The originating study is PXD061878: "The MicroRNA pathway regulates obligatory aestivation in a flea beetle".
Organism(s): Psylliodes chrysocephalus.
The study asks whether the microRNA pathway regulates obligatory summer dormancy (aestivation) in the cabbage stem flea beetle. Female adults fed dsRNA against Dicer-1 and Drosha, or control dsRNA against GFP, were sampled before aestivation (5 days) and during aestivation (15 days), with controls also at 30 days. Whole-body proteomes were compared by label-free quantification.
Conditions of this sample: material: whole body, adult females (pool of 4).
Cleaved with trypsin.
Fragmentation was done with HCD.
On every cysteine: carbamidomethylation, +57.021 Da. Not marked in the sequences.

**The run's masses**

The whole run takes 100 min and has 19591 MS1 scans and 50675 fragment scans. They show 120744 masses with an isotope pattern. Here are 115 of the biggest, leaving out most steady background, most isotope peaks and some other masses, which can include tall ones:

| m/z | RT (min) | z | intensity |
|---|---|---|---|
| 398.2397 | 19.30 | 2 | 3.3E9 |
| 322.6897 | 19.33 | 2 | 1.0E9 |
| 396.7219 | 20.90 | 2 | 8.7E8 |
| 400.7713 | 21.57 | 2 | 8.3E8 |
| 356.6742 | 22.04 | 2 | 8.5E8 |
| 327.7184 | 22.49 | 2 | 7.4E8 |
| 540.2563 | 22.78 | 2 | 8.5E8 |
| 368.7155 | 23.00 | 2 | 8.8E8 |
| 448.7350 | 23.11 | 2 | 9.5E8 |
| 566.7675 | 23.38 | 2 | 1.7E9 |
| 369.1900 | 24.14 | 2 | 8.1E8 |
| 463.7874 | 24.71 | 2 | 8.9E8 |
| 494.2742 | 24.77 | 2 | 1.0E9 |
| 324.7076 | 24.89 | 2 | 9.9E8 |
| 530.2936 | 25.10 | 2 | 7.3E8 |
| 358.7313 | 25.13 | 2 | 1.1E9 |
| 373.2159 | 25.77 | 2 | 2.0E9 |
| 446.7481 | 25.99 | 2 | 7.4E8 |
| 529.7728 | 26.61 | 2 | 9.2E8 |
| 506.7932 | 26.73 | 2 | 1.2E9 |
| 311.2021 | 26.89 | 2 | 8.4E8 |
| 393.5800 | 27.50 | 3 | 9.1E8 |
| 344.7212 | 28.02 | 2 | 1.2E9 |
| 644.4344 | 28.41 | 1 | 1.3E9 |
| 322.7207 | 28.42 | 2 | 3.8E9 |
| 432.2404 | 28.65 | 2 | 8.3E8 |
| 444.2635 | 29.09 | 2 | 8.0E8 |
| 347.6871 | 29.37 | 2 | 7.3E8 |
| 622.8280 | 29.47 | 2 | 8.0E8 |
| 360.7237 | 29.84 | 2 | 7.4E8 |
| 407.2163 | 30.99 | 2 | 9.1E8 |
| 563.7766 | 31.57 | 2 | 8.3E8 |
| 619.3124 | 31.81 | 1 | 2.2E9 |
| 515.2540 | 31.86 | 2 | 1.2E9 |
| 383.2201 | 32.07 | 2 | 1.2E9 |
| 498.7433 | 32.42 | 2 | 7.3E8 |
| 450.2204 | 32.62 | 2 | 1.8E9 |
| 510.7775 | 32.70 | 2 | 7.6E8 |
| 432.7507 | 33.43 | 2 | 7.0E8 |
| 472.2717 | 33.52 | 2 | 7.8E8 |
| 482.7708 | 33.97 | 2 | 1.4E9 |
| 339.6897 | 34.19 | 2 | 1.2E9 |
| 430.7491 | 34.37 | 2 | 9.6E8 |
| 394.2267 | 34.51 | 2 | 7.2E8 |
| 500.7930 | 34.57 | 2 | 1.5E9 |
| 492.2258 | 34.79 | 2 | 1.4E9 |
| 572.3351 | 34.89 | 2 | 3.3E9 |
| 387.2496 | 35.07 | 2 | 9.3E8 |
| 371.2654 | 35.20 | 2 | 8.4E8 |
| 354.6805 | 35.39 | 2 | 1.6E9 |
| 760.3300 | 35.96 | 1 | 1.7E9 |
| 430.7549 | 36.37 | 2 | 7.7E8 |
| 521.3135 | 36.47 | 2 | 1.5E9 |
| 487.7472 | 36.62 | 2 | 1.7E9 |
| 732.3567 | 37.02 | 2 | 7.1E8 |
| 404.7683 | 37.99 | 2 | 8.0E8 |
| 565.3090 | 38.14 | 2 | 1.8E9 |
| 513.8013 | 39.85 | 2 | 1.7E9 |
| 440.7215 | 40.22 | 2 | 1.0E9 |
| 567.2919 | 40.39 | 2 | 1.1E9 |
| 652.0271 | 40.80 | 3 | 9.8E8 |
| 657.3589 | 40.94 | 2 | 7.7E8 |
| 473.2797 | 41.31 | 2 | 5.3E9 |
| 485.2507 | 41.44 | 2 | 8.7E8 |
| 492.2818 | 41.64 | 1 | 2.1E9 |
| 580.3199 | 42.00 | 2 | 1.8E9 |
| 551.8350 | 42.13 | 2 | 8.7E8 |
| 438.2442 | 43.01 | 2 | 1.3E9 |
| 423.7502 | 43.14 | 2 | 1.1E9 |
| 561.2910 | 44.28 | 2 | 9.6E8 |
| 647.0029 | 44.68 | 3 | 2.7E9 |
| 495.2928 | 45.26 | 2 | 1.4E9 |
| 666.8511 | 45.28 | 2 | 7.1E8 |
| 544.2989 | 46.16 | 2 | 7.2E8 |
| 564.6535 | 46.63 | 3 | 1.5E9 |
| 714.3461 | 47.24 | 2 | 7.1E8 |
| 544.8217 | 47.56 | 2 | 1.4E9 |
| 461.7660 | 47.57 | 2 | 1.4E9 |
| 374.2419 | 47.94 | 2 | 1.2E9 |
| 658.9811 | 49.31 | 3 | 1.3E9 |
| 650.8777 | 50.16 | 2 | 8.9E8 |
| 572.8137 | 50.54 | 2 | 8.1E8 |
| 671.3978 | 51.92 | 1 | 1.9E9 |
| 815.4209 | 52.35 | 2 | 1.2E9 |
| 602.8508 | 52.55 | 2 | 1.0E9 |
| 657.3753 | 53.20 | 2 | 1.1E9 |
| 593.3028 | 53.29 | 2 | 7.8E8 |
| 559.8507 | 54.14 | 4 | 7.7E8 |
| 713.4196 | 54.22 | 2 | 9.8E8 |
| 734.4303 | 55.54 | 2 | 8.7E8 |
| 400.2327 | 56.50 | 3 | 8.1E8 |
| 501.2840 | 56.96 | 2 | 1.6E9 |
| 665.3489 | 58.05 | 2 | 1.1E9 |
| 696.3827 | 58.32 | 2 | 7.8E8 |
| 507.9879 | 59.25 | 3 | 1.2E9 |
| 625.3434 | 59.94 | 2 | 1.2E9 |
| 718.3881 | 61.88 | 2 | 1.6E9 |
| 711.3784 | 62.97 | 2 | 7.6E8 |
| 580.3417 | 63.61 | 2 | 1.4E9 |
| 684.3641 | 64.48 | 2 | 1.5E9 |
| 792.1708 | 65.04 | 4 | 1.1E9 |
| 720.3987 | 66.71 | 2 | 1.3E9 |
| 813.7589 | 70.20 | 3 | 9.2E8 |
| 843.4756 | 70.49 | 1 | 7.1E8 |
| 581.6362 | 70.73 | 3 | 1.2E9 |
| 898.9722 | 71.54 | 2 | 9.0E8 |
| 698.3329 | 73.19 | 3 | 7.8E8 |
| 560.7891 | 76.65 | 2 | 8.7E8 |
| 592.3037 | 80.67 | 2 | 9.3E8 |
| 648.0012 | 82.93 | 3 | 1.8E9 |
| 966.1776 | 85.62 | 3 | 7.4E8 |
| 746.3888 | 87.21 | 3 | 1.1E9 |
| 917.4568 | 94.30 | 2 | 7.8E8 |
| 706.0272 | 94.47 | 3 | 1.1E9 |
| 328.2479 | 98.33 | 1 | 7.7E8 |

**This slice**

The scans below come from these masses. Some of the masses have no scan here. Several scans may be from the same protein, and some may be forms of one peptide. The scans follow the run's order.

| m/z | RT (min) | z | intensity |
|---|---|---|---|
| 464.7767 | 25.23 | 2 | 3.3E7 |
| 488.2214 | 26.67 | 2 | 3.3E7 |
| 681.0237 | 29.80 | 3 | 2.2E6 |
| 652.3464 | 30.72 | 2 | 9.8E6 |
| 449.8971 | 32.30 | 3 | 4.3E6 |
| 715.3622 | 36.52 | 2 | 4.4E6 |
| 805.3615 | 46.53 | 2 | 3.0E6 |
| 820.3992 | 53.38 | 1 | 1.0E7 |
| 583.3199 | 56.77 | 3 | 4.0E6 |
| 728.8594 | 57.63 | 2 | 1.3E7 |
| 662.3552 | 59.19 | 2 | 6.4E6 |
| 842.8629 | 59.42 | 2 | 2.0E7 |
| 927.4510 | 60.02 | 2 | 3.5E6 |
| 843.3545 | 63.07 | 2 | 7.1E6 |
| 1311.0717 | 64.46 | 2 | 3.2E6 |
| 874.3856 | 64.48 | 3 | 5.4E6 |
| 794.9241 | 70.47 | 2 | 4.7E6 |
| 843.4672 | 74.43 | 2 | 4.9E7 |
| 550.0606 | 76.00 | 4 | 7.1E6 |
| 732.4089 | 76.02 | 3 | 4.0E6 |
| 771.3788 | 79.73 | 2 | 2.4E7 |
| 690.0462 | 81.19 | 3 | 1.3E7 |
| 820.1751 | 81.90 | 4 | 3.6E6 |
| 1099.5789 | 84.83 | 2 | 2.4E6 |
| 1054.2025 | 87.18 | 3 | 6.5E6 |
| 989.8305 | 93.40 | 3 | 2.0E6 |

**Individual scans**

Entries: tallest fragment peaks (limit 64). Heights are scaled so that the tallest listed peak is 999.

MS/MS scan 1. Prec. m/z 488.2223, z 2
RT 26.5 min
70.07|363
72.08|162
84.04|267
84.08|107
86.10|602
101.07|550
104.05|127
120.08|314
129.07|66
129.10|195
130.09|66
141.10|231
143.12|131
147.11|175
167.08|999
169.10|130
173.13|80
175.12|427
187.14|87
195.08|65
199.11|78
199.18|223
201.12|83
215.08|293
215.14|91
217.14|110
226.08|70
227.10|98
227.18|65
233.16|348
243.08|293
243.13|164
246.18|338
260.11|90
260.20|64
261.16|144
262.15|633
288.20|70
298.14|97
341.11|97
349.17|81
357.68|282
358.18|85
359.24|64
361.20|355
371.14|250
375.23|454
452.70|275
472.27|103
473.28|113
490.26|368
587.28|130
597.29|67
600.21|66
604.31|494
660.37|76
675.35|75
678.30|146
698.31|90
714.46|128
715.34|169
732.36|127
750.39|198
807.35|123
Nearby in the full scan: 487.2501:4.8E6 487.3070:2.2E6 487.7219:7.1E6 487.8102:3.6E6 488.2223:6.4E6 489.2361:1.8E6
Proposed peptide: APEAMDWR, almost certain
Source protein: Uncharacterized protein (PSYICH_LOCUS10087, A0A9P0GHP2)
Assigned peaks: 175.12: y1, 70.07: imm P, 361.20: y2, 452.70: y7++, 84.04: imm E-H2O, 141.10: a2, 678.30: y5, 169.10: b2, 104.05: imm M, 807.35: y6, 298.14: b3

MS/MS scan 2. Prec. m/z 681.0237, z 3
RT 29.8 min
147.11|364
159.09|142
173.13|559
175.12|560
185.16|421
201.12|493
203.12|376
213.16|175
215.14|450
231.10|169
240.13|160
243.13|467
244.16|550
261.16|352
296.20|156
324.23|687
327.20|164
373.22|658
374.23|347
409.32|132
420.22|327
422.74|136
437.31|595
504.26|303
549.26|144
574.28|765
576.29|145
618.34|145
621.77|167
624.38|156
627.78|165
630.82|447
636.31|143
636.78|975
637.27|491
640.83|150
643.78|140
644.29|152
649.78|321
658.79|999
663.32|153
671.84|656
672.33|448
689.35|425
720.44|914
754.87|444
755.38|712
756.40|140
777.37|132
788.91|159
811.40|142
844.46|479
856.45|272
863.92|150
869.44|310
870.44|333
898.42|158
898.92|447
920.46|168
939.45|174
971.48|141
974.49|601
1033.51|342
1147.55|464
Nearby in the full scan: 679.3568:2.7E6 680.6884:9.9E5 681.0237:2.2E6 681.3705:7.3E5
Proposed peptide: VTLSGHESGAASVGYHILNK via the M+1 peak, almost certain
Source protein: Carboxylesterase type B domain-containing protein (PSYICH_LOCUS14334, A0A9P0DAW3)
Assigned peaks: 173.13: a2, 244.16: y4++, 201.12: b2, 844.46: y7, 147.11: y1, 261.16: y2, 939.45: b10, 920.46: y18++, 296.20: b3-H2O, 624.38: y5, 863.92: y17++, 576.29: y17+++, 549.26: b12++, 811.40: b8, 422.74: y7++, 777.37: b16++

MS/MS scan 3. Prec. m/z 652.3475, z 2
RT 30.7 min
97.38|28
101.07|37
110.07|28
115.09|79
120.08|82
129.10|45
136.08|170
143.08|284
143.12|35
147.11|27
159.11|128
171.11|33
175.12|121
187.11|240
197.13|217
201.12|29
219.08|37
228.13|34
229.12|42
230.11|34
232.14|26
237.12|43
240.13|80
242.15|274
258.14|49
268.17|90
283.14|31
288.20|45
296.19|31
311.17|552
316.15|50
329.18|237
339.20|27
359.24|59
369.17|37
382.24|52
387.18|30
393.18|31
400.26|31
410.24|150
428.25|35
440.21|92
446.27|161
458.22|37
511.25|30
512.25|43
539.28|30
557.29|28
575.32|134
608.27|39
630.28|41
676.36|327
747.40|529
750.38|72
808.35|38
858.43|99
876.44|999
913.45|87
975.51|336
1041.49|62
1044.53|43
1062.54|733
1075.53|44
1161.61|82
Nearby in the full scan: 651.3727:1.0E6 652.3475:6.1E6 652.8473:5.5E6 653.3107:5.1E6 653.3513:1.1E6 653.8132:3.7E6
Proposed peptide: AAVSVEATESALR, almost certain
Source protein: a variant or close relative of Uncharacterized protein (PSYICH_LOCUS10087, A0A9P0GHP2)
Assigned peaks: 876.44: y8, 1062.54: y10, 311.17: b4-H2O, 747.40: y7, 975.51: y9, 676.36: y6, 143.08: b2, 242.15: b3, 187.11: internal VS, 329.18: b4, 446.27: y4, 410.24: b5-H2O, 575.32: y5, 159.11: internal VS-CO, 175.12: y1, 858.43: b9, 1161.61: y11, 240.13: internal AVS-H2O, 115.09: a2, 359.24: y3, 316.15: internal SVE, 258.14: internal AVS, 288.20: y2, 1044.53: y10-H2O, 229.12: internal VE, 428.25: b5, 143.12: internal AV-CO, 171.11: internal AV, 400.26: a5, 387.18: internal SVEA, 539.28: b6-H2O, 201.12: internal VE-CO, 557.29: b6

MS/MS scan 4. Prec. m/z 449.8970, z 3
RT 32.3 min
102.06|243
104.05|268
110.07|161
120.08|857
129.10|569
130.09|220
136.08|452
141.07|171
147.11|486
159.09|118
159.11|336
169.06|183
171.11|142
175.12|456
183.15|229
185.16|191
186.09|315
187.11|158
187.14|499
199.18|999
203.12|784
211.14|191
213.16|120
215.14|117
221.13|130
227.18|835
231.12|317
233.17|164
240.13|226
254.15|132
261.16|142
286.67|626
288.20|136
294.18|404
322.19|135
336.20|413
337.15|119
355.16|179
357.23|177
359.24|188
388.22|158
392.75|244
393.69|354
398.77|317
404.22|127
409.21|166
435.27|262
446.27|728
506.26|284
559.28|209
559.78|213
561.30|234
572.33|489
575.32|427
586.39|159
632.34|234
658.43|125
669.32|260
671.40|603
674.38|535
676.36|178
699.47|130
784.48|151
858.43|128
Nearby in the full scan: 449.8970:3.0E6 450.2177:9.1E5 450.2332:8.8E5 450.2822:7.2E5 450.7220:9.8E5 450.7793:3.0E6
Proposed peptide: EGVSVEATESALR, highly likely
Source protein: Uncharacterized protein (PSYICH_LOCUS10087, A0A9P0GHP2)
Assigned peaks: 446.27: y4, 175.12: y1, 575.32: y5, 102.06: a1, 359.24: y3, 169.06: b2-H2O, 355.16: b4-H2O, 676.36: y6, 288.20: y2, 858.43: y8-H2O

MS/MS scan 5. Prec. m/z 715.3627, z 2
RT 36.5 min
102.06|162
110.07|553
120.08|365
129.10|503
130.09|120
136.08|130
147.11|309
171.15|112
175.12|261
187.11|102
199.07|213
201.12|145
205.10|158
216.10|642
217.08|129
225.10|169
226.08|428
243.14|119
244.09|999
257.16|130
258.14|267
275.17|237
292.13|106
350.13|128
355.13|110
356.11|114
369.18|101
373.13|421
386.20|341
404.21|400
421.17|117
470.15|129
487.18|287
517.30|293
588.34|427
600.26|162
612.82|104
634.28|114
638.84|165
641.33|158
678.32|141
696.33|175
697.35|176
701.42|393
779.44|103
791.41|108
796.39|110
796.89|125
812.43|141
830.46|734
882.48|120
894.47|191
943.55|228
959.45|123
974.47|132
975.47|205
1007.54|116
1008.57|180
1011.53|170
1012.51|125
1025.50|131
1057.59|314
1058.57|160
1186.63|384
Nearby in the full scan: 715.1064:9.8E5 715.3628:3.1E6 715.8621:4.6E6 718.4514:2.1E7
Proposed peptide: NEENIELAIEQK, almost certain
Source protein: 28S ribosomal protein S27, mitochondrial (PSYICH_LOCUS6437, A0A9P0CN46)
Assigned peaks: 244.09: b2, 830.46: y7, 216.10: a2, 129.10: y1-H2O, 226.08: b2-H2O, 588.34: y5, 373.13: b3, 404.21: y3, 701.42: y6, 1186.63: y10, 386.20: y3-H2O, 1057.59: y9, 147.11: y1, 517.30: y4, 487.18: b4, 258.14: y2-NH3, 275.17: y2, 943.55: y8, 102.06: imm E, 600.26: b5, 257.16: y2-H2O, 470.15: b4-NH3, 130.09: y1-NH3, 243.14: internal IE, 356.11: b3-NH3, 355.13: b3-H2O

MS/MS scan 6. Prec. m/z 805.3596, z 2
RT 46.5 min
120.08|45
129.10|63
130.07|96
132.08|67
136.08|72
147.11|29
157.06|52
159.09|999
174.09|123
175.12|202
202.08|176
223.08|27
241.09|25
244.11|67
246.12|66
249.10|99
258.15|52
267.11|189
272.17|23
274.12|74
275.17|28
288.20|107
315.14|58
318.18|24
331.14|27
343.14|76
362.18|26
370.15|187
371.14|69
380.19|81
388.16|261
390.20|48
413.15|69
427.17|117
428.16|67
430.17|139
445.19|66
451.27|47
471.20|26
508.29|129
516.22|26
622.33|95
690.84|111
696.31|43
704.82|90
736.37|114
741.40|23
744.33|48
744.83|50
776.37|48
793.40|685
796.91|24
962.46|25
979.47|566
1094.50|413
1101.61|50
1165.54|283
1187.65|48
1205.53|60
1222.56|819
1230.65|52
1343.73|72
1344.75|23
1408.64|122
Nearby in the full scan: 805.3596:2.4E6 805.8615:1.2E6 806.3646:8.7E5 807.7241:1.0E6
Proposed peptide: NSWGADWGNNGYIR, almost certain
Source protein: a variant or close relative of Uncharacterized protein (PSYICH_LOCUS10087, A0A9P0GHP2)
Assigned peaks: 159.09: imm W, 1222.56: y11, 793.40: y7, 979.47: y8, 1094.50: y9, 1165.54: y10, 388.16: b3, 175.12: y1, 370.15: b3-H2O, 202.08: b2, 430.17: internal WGAD, 508.29: y4, 174.09: a2, 1408.64: y12, 427.17: b4-H2O, 736.37: y6, 288.20: y2, 622.33: y5, 704.82: y12++, 274.12: internal SW, 136.08: imm Y, 371.14: b3-NH3, 244.11: internal WG, 428.16: b4-NH3, 445.19: b4, 246.12: internal SW-CO, 1205.53: y11-NH3, 315.14: internal WGA, 776.37: y7-NH3, 451.27: y3, 696.31: y12-NH3++, 331.14: internal SWG, 516.22: b5, 962.46: y8-NH3

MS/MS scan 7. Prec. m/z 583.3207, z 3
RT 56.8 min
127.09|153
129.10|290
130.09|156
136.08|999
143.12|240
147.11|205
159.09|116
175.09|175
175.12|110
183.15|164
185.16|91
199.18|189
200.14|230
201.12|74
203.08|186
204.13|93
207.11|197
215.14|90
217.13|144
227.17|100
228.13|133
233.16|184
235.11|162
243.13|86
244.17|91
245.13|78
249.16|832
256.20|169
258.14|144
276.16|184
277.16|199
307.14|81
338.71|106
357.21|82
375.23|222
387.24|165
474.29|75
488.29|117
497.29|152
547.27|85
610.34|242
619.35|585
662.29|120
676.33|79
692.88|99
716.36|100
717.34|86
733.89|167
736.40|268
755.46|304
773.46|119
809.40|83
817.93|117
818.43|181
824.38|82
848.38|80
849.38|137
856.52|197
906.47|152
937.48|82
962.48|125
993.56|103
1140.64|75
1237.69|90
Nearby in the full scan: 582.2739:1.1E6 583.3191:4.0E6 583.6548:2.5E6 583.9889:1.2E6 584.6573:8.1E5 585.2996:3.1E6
Proposed peptide: IYSFPFHTPALVVEK, almost certain
Source protein: Dynein light intermediate chain (PSYICH_LOCUS3341, A0A9P0CMZ5)
Assigned peaks: 136.08: imm Y, 249.16: a2, 619.35: y11++, 755.46: y7, 129.10: y1-H2O, 736.40: y13++, 610.34: y11-H2O++, 375.23: y3, 147.11: y1, 277.16: b2, 856.52: y8, 207.11: internal SF-CO, 276.16: y2, 818.43: y14++ iso1, 235.11: internal SF, 130.09: y1-NH3, 497.29: y9++, 217.13: internal FP-CO, 258.14: y2-H2O, 488.29: y9-H2O++, 817.93: y14++, 993.56: y9, 692.88: y12++, 1237.69: y11, 357.21: y3-H2O, 245.13: internal FP, 474.29: y4, 1140.64: y10

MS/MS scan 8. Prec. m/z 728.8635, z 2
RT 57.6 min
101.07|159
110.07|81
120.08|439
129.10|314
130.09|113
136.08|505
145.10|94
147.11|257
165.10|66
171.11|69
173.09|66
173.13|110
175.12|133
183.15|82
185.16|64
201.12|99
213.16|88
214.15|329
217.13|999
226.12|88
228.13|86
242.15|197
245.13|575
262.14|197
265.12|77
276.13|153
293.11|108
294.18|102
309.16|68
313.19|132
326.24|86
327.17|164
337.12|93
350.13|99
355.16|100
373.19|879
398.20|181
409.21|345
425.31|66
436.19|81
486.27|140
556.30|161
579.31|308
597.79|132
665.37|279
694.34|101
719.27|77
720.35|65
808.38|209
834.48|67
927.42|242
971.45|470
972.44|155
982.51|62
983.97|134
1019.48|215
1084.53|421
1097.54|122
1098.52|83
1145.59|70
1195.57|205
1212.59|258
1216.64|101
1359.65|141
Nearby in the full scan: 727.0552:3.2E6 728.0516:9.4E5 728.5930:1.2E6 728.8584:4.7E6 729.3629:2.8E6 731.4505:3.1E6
Proposed peptide: PFQLYNDGIFDK, highly likely
Source protein: Uncharacterized protein (PSYICH_LOCUS10087, A0A9P0GHP2)
Assigned peaks: 217.13: a2, 373.19: b3, 245.13: b2, 136.08: imm Y, 971.45: y8, 120.08: imm F, 1084.53: y9, 409.21: y3, 214.15: internal QL-CO, 129.10: y1-H2O, 579.31: y5, 1212.59: y10, 147.11: y1, 808.38: y7, 242.15: internal QL, 262.14: y2, 101.07: imm Q, 276.13: internal FQ, 1359.65: y11, 486.27: b4, 597.79: y10-H2O++, 130.09: y1-NH3, 694.34: y6, 171.11: internal GI, 720.35: parent-NH3++

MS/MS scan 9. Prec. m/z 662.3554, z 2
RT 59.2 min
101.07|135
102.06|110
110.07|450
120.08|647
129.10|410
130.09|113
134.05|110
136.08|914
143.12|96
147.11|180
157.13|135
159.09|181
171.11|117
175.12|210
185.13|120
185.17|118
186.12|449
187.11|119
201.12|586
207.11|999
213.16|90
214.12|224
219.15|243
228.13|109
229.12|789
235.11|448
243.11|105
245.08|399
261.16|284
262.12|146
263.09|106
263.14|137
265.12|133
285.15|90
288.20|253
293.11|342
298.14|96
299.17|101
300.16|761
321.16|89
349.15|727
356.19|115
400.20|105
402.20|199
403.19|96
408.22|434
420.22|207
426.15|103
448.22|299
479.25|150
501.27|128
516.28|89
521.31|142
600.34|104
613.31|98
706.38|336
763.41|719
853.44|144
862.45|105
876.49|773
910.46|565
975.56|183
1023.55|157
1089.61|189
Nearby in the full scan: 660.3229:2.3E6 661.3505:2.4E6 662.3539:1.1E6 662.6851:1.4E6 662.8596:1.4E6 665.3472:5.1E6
Proposed peptide: SFNVLGNALFNK, almost certain
Source protein: 28S ribosomal protein S27, mitochondrial (PSYICH_LOCUS6437, A0A9P0CN46)
Assigned peaks: 207.11: a2, 876.49: y8, 349.15: b3, 763.41: y7, 120.08: imm F, 235.11: b2, 408.22: y3, 129.10: y1-H2O, 448.22: b4, 261.16: y2, 420.22: a4, 1089.61: y10, 975.56: y9, 147.11: y1, 521.31: y4, 356.19: internal LGNA, 130.09: y1-NH3, 243.11: internal GNA, 299.17: internal NAL, 285.15: internal LGN, 321.16: a3

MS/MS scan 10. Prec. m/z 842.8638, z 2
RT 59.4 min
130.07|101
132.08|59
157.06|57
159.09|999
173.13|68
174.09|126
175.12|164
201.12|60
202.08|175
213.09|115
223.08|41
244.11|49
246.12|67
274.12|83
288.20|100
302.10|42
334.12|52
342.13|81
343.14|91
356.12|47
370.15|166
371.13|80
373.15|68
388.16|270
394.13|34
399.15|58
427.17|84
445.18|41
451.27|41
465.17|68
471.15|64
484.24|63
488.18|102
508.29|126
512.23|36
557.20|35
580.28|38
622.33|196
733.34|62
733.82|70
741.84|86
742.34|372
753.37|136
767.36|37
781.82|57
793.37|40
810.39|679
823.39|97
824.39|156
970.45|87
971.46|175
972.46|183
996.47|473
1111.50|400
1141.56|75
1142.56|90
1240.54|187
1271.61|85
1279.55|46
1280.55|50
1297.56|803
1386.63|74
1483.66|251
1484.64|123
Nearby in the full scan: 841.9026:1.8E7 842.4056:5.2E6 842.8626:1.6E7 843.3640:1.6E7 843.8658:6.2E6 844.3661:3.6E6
Proposed peptide: NSWGEDWGMNGYLR, almost certain
Source protein: Uncharacterized protein (PSYICH_LOCUS10087, A0A9P0GHP2)
Assigned peaks: 159.09: imm W, 1297.56: y11, 810.39: y7, 996.47: y8, 1111.50: y9, 388.16: b3, 622.33: y5, 1240.54: y10, 202.08: b2, 370.15: b3-H2O, 175.12: y1, 753.37: y6, 174.09: a2, 508.29: y4, 488.18: internal WGED, 288.20: y2, 427.17: b4-H2O, 274.12: internal SW, 371.13: b3-NH3, 373.15: internal WGE, 246.12: internal SW-CO, 1280.55: y11-H2O iso1, 244.11: internal WG, 1279.55: y11-H2O, 302.10: internal GED, 451.27: y3, 445.18: b4, 793.37: y7-NH3, 557.20: b5-NH3

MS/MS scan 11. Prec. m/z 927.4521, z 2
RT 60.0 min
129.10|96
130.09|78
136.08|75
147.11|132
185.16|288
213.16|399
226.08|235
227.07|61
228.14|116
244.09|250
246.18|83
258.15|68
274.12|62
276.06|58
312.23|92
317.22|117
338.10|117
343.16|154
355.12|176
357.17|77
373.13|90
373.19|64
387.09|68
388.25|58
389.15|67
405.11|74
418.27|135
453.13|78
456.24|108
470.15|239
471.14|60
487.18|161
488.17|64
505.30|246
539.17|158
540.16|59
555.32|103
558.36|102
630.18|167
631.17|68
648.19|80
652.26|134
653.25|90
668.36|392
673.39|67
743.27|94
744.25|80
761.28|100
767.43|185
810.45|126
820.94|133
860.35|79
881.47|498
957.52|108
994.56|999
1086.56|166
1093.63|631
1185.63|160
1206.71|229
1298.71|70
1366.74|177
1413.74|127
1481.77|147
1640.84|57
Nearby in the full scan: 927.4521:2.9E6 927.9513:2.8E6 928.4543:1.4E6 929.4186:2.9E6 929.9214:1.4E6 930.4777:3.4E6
Proposed peptide: ENEDCLVLNVYSTAVK, almost certain
Source protein: Carboxylesterase type B domain-containing protein (PSYICH_LOCUS14334, A0A9P0DAW3)
Assigned peaks: 994.56: y9, 1093.63: y10, 881.47: y8, 213.16: internal LV, 668.36: y6, 185.16: internal LV-CO, 244.09: b2, 505.30: y5, 470.15: b4-H2O, 226.08: b2-H2O, 1206.71: y11, 767.43: y7, 1366.74: y12, 355.12: b3-H2O, 630.18: b5-H2O, 1481.77: y13, 418.27: y4, 147.11: y1, 317.22: y3, 228.14: internal LN, 761.28: b6, 129.10: y1-H2O, 743.27: b6-H2O, 373.13: b3, 246.18: y2, 648.19: b5, 744.25: b6-NH3, 860.35: b7, 130.09: y1-NH3, 136.08: imm Y, 405.11: internal EDC, 387.09: internal EDC-H2O, 631.17: b5-NH3, 389.15: internal DCL, 373.19: internal CLV, 488.17: b4, 274.12: internal CL, 227.07: b2-NH3, 276.06: internal DC

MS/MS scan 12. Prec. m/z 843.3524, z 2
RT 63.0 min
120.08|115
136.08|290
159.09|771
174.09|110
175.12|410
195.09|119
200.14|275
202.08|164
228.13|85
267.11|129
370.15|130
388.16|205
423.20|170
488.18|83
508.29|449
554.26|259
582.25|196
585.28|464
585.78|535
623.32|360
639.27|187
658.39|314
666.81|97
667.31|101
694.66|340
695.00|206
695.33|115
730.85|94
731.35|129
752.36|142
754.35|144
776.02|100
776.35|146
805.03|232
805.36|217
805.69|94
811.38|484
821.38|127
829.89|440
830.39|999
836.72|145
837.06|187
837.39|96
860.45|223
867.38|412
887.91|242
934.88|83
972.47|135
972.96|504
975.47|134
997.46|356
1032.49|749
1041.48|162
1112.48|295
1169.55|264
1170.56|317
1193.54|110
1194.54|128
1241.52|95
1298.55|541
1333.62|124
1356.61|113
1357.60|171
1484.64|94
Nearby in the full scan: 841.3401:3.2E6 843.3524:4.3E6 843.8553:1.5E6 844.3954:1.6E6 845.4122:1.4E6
Relative to scan 10, this peptide measures about 0.98 Da heavier. The peaks in common include scan 10's b2, b3, y1 and y4. Shifted by that mass: scan 10's y5 to 623.32, y6 to 754.35, y7 to 811.38, y8 to 997.46, y9 to 1112.48.
Proposed peptide: NSWGEDWGMN(+0.98)GYLR, almost certain
Source protein: Uncharacterized protein (PSYICH_LOCUS10087, A0A9P0GHP2)
Assigned peaks: 159.09: imm W, 1298.55: y11, 811.38: y7, 508.29: y4, 175.12: y1, 623.32: y5, 997.46: y8, 1112.48: y9, 136.08: imm Y, 388.16: b3, 202.08: b2, 754.35: y6, 370.15: b3-H2O, 174.09: a2, 1241.52: y10, 488.18: internal WGED

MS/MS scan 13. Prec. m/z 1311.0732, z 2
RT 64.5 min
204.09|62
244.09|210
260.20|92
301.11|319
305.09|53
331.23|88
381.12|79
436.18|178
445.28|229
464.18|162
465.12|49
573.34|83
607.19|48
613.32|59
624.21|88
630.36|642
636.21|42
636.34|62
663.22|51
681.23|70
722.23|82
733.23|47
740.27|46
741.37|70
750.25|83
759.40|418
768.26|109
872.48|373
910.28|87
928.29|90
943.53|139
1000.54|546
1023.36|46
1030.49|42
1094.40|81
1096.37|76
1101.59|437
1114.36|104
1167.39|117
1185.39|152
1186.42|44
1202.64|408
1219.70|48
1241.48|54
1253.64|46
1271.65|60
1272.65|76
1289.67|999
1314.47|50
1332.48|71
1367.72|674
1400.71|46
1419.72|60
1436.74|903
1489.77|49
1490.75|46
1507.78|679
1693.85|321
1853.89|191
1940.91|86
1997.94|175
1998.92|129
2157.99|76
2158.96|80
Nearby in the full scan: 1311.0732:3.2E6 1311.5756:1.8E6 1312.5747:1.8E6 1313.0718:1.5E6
Proposed peptide: DQGYCGSCWAFSTTGALEGQNAIK, almost certain
Source protein: Uncharacterized protein (PSYICH_LOCUS10087, A0A9P0GHP2)
Assigned peaks: 1289.67: y13, 1436.74: y14, 1507.78: y15, 630.36: y6, 1000.54: y10, 1101.59: y11, 759.40: y7, 1202.64: y12, 872.48: y8, 1693.85: y16, 301.11: b3, 445.28: y4, 244.09: b2, 1853.89: y17, 436.18: a4, 1997.94: y19, 464.18: b4, 943.53: y9, 1167.39: b10-H2O, 768.26: b7, 1114.36: b9, 260.20: y2, 928.29: b8, 624.21: b5, 331.23: y3, 910.28: b8-H2O, 1940.91: y18, 750.25: b7-H2O, 573.34: y5, 381.12: internal GYC, 2157.99: y20, 1272.65: y13-NH3, 1096.37: b9-H2O, 1332.48: b11, 681.23: b6, 636.34: y13-H2O++, 1419.72: y14-NH3, 1271.65: y13-H2O, 305.09: internal CGS, 663.22: b6-H2O, 1314.47: b11-H2O, 1489.77: y15-H2O, 465.12: internal CGSC, 607.19: b5-NH3, 740.27: a7, 1490.75: y15-NH3

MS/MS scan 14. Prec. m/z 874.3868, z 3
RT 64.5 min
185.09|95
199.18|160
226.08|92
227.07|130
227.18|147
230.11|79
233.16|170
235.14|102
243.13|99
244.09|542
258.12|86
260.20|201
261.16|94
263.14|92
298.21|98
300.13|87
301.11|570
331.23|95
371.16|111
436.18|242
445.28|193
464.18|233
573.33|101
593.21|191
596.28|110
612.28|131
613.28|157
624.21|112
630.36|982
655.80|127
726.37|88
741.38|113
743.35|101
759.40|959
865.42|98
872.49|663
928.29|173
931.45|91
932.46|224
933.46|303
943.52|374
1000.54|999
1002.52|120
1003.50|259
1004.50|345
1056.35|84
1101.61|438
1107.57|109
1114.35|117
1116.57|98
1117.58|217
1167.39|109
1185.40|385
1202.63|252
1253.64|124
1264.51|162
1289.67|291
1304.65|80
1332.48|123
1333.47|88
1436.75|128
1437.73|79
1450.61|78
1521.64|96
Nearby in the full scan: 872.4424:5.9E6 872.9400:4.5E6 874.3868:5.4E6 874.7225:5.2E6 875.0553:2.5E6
Same neutral mass as scan 13, in a different charge state and at about the same time. Recurring here: that scan's y7, y8, y9, y10, y11, y12, y13 and y14.
Proposed peptide: DQGYCGSCWAFSTTGALEGQNAIK, almost certain
Source protein: Uncharacterized protein (PSYICH_LOCUS10087, A0A9P0GHP2)
Assigned peaks: 1000.54: y10, 630.36: y6, 759.40: y7, 872.49: y8, 301.11: b3, 244.09: b2, 1101.61: y11, 1185.40: b10, 943.52: y9, 1289.67: y13, 1202.63: y12, 436.18: a4, 464.18: b4, 260.20: y2, 445.28: y4, 928.29: b8, 227.07: b2-NH3, 1436.75: y14, 1332.48: b11, 741.38: y7-H2O, 624.21: b5, 1167.39: b10-H2O, 573.33: y5, 243.13: internal LE, 331.23: y3, 226.08: b2-H2O, 300.13: internal GQN, 258.12: internal WA, 230.11: internal TGA

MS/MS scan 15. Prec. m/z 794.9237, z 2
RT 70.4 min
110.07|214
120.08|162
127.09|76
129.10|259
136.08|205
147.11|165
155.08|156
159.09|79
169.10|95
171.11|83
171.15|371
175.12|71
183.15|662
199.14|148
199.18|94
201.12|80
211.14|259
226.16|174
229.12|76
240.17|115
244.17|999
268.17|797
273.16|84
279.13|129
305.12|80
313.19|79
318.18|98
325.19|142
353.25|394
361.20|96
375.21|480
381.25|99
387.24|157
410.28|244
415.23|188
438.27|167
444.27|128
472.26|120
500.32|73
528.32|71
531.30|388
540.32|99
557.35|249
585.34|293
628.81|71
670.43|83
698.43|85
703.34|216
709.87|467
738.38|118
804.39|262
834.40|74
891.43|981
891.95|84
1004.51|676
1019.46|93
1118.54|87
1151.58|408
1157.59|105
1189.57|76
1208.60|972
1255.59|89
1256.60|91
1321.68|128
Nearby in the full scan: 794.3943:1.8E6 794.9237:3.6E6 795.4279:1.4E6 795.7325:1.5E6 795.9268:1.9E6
Proposed peptide: LGPLGFLSTGDGVMPK, almost certain
Source protein: Carboxylesterase type B domain-containing protein (PSYICH_LOCUS14334, A0A9P0DAW3)
Assigned peaks: 244.17: y2, 891.43: y9, 1208.60: y12, 268.17: b3, 1004.51: y10, 183.15: internal PL-CO, 375.21: y3, 709.87: y14++, 1151.58: y11, 353.25: a4, 531.30: y5, 585.34: b6, 804.39: y8, 129.10: y1-H2O, 211.14: internal PL, 557.35: a6, 410.28: a5, 703.34: y7, 415.23: internal PLGF, 226.16: y2-H2O, 438.27: b5, 147.11: y1, 120.08: imm F, 155.08: internal GP, 325.19: internal GPLG, 1321.68: y13, 738.38: y15++, 240.17: a3, 381.25: b4, 318.18: internal LGF, 698.43: b7, 670.43: a7, 171.11: b2, 201.12: internal LS, 127.09: internal GP-CO, 528.32: internal PLGFL

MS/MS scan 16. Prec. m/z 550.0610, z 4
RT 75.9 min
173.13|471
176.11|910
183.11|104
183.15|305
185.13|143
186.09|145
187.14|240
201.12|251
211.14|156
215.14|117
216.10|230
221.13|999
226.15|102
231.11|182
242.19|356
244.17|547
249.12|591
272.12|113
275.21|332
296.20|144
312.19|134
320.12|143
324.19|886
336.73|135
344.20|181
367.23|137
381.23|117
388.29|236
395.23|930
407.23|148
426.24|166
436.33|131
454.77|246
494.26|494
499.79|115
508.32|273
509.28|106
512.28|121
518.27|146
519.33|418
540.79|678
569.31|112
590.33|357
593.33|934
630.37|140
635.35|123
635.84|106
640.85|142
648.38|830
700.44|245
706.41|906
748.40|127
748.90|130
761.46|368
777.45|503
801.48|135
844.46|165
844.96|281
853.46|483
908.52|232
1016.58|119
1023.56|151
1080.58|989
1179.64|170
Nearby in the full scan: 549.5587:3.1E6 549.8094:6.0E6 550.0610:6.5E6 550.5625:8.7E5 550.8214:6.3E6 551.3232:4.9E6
Proposed peptide: FTLKPITNTVGDFLEMLKK via the M+2 peak, almost certain
Source protein: Calcium uniporter protein (PSYICH_LOCUS2302, A0A9P0G3X5)
Assigned peaks: 221.13: a2, 1080.58: y9, 648.38: y5, 540.79: y9++, 249.12: b2, 853.46: y15++, 173.13: internal TV-CO, 519.33: y4, 761.46: y6, 590.33: y10++, 242.19: internal LK, 275.21: y2, 183.15: internal PI-CO, 844.96: y15-NH3++, 201.12: internal TV, 454.77: y7++, 700.44: b6, 187.14: internal TL-CO, 388.29: y3, 908.52: y7, 216.10: internal TN, 231.11: b2-H2O, 344.20: b3-H2O, 1179.64: y10, 844.46: y15-H2O++, 211.14: internal PI, 1023.56: y8, 320.12: internal GDF, 640.85: y11++, 630.37: y5-H2O, 801.48: b7, 312.19: internal PIT, 748.90: y13++ iso1, 748.40: y13++, 635.35: b12-H2O++, 512.28: y8++, 1016.58: b9, 215.14: internal TL, 381.23: y6++, 499.79: b9-H2O++, 272.12: internal VGD, 569.31: y15+++, 635.84: b12-NH3++, 183.11: internal TV-H2O, 226.15: internal KP

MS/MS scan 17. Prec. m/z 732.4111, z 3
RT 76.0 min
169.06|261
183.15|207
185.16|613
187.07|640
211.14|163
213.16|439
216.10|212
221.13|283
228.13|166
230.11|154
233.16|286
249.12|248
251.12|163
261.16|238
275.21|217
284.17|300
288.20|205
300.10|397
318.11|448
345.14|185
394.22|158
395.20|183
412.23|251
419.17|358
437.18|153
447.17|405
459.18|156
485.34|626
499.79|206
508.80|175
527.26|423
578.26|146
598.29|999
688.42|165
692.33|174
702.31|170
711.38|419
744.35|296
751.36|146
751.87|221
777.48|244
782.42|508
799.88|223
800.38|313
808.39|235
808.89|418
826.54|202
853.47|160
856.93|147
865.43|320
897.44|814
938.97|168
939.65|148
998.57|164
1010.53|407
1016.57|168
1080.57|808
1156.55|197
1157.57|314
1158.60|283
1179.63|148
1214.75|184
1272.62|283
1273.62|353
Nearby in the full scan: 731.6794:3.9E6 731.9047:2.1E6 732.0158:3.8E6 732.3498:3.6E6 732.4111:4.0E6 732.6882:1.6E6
Proposed peptide: FTLKPITNTVGDFLEMLKK, highly likely
Source protein: Calcium uniporter protein (PSYICH_LOCUS2302, A0A9P0G3X5)
Assigned peaks: 1080.57: y9, 221.13: a2, 249.12: b2, 275.21: y2, 499.79: b9-H2O++, 508.80: b9++, 1016.57: b9, 998.57: b9-H2O, 853.47: y15++, 1179.63: y10

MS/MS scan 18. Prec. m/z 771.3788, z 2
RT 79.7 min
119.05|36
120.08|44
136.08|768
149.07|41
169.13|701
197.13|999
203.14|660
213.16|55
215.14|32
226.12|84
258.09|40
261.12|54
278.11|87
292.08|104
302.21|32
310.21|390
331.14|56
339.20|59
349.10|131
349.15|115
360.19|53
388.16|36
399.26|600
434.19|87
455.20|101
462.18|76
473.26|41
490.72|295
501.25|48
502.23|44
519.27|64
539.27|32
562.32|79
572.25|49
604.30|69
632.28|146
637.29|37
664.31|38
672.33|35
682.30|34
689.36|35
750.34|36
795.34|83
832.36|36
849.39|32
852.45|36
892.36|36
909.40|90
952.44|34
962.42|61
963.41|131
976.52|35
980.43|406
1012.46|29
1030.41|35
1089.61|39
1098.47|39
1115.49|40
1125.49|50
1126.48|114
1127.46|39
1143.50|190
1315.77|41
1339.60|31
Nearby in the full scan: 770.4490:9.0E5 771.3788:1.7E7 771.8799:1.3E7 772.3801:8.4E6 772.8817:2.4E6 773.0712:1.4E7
Proposed peptide: MCGIGLYNAYPVLA, almost certain
Source protein: Uncharacterized protein (PSYICH_LOCUS10087, A0A9P0GHP2)
Assigned peaks: 197.13: internal PV, 136.08: imm Y, 169.13: internal PV-CO, 203.14: y2, 399.26: y4, 980.43: b9, 310.21: internal PVL, 1143.50: b10, 632.28: b6, 963.41: b9-NH3, 349.10: b3, 349.15: internal YNA, 1126.48: b10-NH3, 292.08: b2, 909.40: b8, 434.19: a4, 278.11: internal YN, 562.32: y5, 462.18: b4, 604.30: a6, 962.42: b9-H2O, 331.14: internal CGI, 213.16: internal VL, 261.12: internal YP, 360.19: internal YPV, 1125.49: b10-H2O, 1115.49: a10, 892.36: b8-NH3, 388.16: internal CGIG, 952.44: a9, 302.21: y3, 1339.60: b12

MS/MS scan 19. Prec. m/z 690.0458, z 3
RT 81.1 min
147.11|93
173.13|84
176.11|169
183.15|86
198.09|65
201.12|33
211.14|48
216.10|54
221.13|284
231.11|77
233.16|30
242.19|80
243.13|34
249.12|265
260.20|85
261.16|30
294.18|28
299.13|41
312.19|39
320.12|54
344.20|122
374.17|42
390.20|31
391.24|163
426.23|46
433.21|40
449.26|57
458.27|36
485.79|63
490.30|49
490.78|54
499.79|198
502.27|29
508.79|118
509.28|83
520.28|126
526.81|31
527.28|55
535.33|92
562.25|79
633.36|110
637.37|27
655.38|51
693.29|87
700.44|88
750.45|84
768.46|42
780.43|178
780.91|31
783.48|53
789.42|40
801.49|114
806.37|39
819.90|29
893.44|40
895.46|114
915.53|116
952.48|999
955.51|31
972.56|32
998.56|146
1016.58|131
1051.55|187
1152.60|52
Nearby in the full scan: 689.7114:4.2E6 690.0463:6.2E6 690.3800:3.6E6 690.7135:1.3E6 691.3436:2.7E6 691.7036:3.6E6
Proposed peptide: FTLKPITNTVGDFLEMLK via the M+1 peak, almost certain
Source protein: Calcium uniporter protein (PSYICH_LOCUS2302, A0A9P0G3X5)
Assigned peaks: 952.48: y8, 221.13: a2, 249.12: b2, 499.79: b9-H2O++, 1051.55: y9, 780.43: y6, 391.24: y3, 998.56: b9-H2O, 1016.58: b9, 520.28: y4, 344.20: b3-H2O, 508.79: b9++, 915.53: b8, 801.49: b7, 895.46: y7, 633.36: y5, 147.11: y1, 700.44: b6, 183.15: internal PI-CO, 260.20: y2, 173.13: internal TV-CO, 242.19: y2-H2O, 231.11: b2-H2O, 198.09: internal TN-H2O, 449.26: b8-H2O++, 527.28: internal PITNT, 320.12: internal GDF, 216.10: internal TN, 783.48: b7-H2O, 1152.60: y10, 490.30: b4, 211.14: internal PI, 426.23: internal PITN, 374.17: internal LEM, 789.42: y14++, 433.21: internal GDFL, 312.19: internal PIT, 458.27: b8++, 243.13: internal LE, 201.12: internal TV, 390.20: internal FLE, 780.91: y14-NH3++, 261.16: internal FL, 233.16: internal FL-CO, 502.27: y4-H2O, 294.18: b5++

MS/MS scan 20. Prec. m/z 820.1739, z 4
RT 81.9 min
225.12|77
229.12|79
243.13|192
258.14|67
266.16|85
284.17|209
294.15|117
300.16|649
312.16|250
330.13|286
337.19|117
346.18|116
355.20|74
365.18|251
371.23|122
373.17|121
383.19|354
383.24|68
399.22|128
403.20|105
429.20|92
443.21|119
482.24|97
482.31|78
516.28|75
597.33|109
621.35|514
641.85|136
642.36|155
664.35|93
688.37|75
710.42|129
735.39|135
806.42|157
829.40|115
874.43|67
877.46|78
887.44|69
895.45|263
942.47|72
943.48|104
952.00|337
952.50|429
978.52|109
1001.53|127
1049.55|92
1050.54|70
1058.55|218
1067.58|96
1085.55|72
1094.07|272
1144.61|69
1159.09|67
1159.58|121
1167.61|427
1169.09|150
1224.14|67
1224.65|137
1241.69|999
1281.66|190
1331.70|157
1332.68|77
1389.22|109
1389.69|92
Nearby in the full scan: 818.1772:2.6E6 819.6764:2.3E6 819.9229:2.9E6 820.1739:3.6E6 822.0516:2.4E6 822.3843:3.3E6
Proposed peptide: ELSAVDVDIFANVITNDKYTDELLDVVHK via the M+2 peak, almost certain
Source protein: 28S ribosomal protein S27, mitochondrial (PSYICH_LOCUS6437, A0A9P0CN46)
Assigned peaks: 952.50: y16++ iso1, 1167.61: y20++, 383.19: b4-H2O, 952.00: y16++, 330.13: internal DVD, 1094.07: y19++, 895.45: y15++, 312.16: b3-H2O, 1058.55: y18++, 284.17: y2, 243.13: b2, 1281.66: y22++, 1331.70: y11, 710.42: y6, 1001.53: y17++, 371.23: internal LSAV, 373.17: internal SAVD, 1159.58: y20-NH3++ iso1, 443.21: internal DVDI, 829.40: b8, 597.33: y5, 943.48: y16-NH3++, 1067.58: y9, 429.20: internal VDVD, 1049.55: y28+++, 266.16: y2-H2O, 482.31: y4, 225.12: b2-H2O, 942.47: b9, 1085.55: y19-NH3++, 1050.54: y9-NH3, 383.24: y3, 1224.14: y21++, 1159.09: y20-NH3++, 258.14: internal SAV

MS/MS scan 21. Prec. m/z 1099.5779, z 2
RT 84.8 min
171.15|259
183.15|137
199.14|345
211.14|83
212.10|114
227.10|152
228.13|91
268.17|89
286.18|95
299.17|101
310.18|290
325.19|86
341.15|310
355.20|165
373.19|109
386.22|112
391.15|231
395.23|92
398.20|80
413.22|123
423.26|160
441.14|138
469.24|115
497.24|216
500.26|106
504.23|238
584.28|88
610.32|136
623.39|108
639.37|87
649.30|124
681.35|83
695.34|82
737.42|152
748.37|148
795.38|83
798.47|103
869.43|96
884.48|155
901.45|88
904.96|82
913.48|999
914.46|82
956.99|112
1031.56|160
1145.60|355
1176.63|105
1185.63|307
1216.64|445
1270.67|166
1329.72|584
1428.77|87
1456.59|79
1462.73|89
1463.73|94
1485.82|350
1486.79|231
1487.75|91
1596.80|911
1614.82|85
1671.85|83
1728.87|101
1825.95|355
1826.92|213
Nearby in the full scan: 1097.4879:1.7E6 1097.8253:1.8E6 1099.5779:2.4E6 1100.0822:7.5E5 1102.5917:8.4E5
Proposed peptide: VVSSPGGEGVLANFFNSLLYK, almost certain
Source protein: Dynein light intermediate chain (PSYICH_LOCUS3341, A0A9P0CMZ5)
Assigned peaks: 913.48: y17++, 1329.72: y11, 1216.64: y10, 1825.95: y17, 1145.60: y9, 1485.82: y13, 199.14: b2, 341.15: internal PGGE, 310.18: y2, 171.15: a2, 497.24: internal PGGEGV, 355.20: b4-H2O, 423.26: y3, 1031.56: y8, 884.48: y7, 737.42: y6, 212.10: internal PGG, 956.99: y18++, 623.39: y5, 1728.87: y16, 299.17: internal LAN, 869.43: b10, 286.18: b3, 268.17: b3-H2O, 1428.77: y12, 1614.82: y14, 1671.85: y15, 904.96: y17-NH3++, 695.34: b8-H2O

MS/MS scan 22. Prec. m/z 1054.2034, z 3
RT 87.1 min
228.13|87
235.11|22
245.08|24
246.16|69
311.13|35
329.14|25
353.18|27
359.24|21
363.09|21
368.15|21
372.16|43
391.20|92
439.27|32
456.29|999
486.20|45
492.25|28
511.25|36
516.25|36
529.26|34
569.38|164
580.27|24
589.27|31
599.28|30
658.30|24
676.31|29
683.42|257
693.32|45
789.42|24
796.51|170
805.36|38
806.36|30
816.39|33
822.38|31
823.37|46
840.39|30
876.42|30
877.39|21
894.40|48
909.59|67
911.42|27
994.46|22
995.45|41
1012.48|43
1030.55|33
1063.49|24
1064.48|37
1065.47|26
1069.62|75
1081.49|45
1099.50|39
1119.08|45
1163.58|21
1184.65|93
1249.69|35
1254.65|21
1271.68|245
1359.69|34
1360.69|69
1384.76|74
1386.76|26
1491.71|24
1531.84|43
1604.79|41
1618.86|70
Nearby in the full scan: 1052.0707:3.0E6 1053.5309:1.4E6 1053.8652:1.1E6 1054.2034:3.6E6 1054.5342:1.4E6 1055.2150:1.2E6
Proposed peptide: NLYTNSFATSPSGSISFLSDCLLNIPIAR via the M+2 peak, almost certain
Source protein: Carboxylesterase type B domain-containing protein (PSYICH_LOCUS14334, A0A9P0DAW3)
Assigned peaks: 456.29: y4, 683.42: y6, 1271.68: y11, 796.51: y7, 569.38: y5, 1184.65: y10, 391.20: b3, 228.13: b2, 1069.62: y9, 1384.76: y12, 1618.86: y14, 246.16: y2, 909.59: y8, 894.40: b8-NH3, 823.37: b7-NH3, 693.32: b6, 1081.49: b10-H2O, 1012.48: b9, 1531.84: y13, 995.45: b9-NH3, 1099.50: b10, 529.26: internal PSGSIS, 1030.55: y19++, 439.27: y4-NH3, 589.27: b5-NH3, 822.38: b7-H2O, 840.39: b7, 492.25: b4, 911.42: b8, 329.14: internal SPSG, 994.46: b9-H2O, 235.11: internal SF, 1254.65: y11-NH3, 359.24: y3

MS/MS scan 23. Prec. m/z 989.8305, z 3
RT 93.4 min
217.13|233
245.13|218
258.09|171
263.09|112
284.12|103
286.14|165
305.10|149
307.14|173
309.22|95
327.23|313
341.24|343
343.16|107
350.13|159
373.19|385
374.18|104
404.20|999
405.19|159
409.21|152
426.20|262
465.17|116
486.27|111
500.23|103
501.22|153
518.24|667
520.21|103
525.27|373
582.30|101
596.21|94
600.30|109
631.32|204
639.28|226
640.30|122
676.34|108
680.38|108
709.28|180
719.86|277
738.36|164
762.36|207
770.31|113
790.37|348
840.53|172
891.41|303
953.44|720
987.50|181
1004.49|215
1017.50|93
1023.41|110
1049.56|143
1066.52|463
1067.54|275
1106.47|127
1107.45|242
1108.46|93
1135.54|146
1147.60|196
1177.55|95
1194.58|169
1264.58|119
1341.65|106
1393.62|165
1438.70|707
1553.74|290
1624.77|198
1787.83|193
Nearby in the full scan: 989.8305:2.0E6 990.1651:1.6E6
Proposed peptide: DAVGTVGPVSIAIYADPFQLYND(-18.01)GIFDK, highly likely
Source protein: Uncharacterized protein (PSYICH_LOCUS10087, A0A9P0GHP2)
Assigned peaks: 953.44: y8, 1438.70: y12, 1066.52: y9, 373.19: internal PFQ, 525.27: b6-H2O, 790.37: y7, 1553.74: y13, 719.86: y12++, 426.20: b5-H2O, 1624.77: y14, 1787.83: y15, 1194.58: y10, 286.14: b3, 350.13: internal YAD, 409.21: y3, 1049.56: b12-H2O, 486.27: internal PFQL, 600.30: b7, 676.34: y6, 343.16: b4, 1341.65: y11, 284.12: internal ADP, 582.30: b7-H2O, 1177.55: y10-NH3

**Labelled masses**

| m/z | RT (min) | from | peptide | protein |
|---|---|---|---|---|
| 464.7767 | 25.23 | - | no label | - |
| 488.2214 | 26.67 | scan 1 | APEAMDWR | Uncharacterized protein (A0A9P0GHP2) |
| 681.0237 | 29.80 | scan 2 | VTLSGHESGAASVGYHILNK via the M+1 peak | Carboxylesterase type B domain-containing protein (A0A9P0DAW3) |
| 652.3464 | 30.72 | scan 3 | AAVSVEATESALR | a variant or close relative of Uncharacterized protein (A0A9P0GHP2) |
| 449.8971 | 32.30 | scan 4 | EGVSVEATESALR | Uncharacterized protein (A0A9P0GHP2) |
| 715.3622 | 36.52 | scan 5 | NEENIELAIEQK | 28S ribosomal protein S27, mitochondrial (A0A9P0CN46) |
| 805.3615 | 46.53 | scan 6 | NSWGADWGNNGYIR | a variant or close relative of Uncharacterized protein (A0A9P0GHP2) |
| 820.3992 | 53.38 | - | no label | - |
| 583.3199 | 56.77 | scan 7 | IYSFPFHTPALVVEK | Dynein light intermediate chain (A0A9P0CMZ5) |
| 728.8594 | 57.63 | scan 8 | PFQLYNDGIFDK | Uncharacterized protein (A0A9P0GHP2) |
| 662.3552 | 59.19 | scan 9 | SFNVLGNALFNK | 28S ribosomal protein S27, mitochondrial (A0A9P0CN46) |
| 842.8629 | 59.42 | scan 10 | NSWGEDWGMNGYLR | Uncharacterized protein (A0A9P0GHP2) |
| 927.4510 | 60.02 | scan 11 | ENEDCLVLNVYSTAVK | Carboxylesterase type B domain-containing protein (A0A9P0DAW3) |
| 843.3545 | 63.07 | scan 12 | NSWGEDWGMN(+0.98)GYLR | Uncharacterized protein (A0A9P0GHP2) |
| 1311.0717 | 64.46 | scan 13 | DQGYCGSCWAFSTTGALEGQNAIK | Uncharacterized protein (A0A9P0GHP2) |
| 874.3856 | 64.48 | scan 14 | DQGYCGSCWAFSTTGALEGQNAIK | Uncharacterized protein (A0A9P0GHP2) |
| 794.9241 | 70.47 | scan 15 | LGPLGFLSTGDGVMPK | Carboxylesterase type B domain-containing protein (A0A9P0DAW3) |
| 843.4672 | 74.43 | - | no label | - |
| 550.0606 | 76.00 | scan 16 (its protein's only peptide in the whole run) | FTLKPITNTVGDFLEMLKK via the M+2 peak | Calcium uniporter protein (A0A9P0G3X5) (rests on one peptide) |
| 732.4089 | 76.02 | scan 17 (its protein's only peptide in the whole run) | FTLKPITNTVGDFLEMLKK | Calcium uniporter protein (A0A9P0G3X5) (rests on one peptide) |
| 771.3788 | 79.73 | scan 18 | MCGIGLYNAYPVLA | Uncharacterized protein (A0A9P0GHP2) |
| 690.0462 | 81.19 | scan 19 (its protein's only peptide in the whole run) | FTLKPITNTVGDFLEMLK via the M+1 peak | Calcium uniporter protein (A0A9P0G3X5) (rests on one peptide) |
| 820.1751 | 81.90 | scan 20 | ELSAVDVDIFANVITNDKYTDELLDVVHK via the M+2 peak | 28S ribosomal protein S27, mitochondrial (A0A9P0CN46) |
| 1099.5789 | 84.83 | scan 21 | VVSSPGGEGVLANFFNSLLYK | Dynein light intermediate chain (A0A9P0CMZ5) |
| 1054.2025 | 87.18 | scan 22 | NLYTNSFATSPSGSISFLSDCLLNIPIAR via the M+2 peak | Carboxylesterase type B domain-containing protein (A0A9P0DAW3) |
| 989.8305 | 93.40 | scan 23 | DAVGTVGPVSIAIYADPFQLYND(-18.01)GIFDK | Uncharacterized protein (A0A9P0GHP2) |

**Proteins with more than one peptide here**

- Scans 1, 3, 4, 6, 8, 10, 12, 13, 14, 18 and 23: 9 peptides of Uncharacterized protein (PSYICH_LOCUS10087, A0A9P0GHP2) or of its close relatives.
- Scans 2, 11, 15 and 22: 4 peptides of Carboxylesterase type B domain-containing protein (PSYICH_LOCUS14334, A0A9P0DAW3). These scans cover residues 123-138, 186-201, 229-248 and 422-450 of its 586 residues.
- Scans 5, 9 and 20: 3 peptides of 28S ribosomal protein S27, mitochondrial (PSYICH_LOCUS6437, A0A9P0CN46). These scans cover residues 67-95, 253-264 and 383-394 of its 424 residues.
- Scans 7 and 21: 2 peptides of Dynein light intermediate chain (PSYICH_LOCUS3341, A0A9P0CMZ5). These scans cover residues 280-294 and 394-414 of its 486 residues.
- Scans 16, 17 and 19: 2 peptides of Calcium uniporter protein (PSYICH_LOCUS2302, A0A9P0G3X5). These scans cover residues 138-156 of its 466 residues.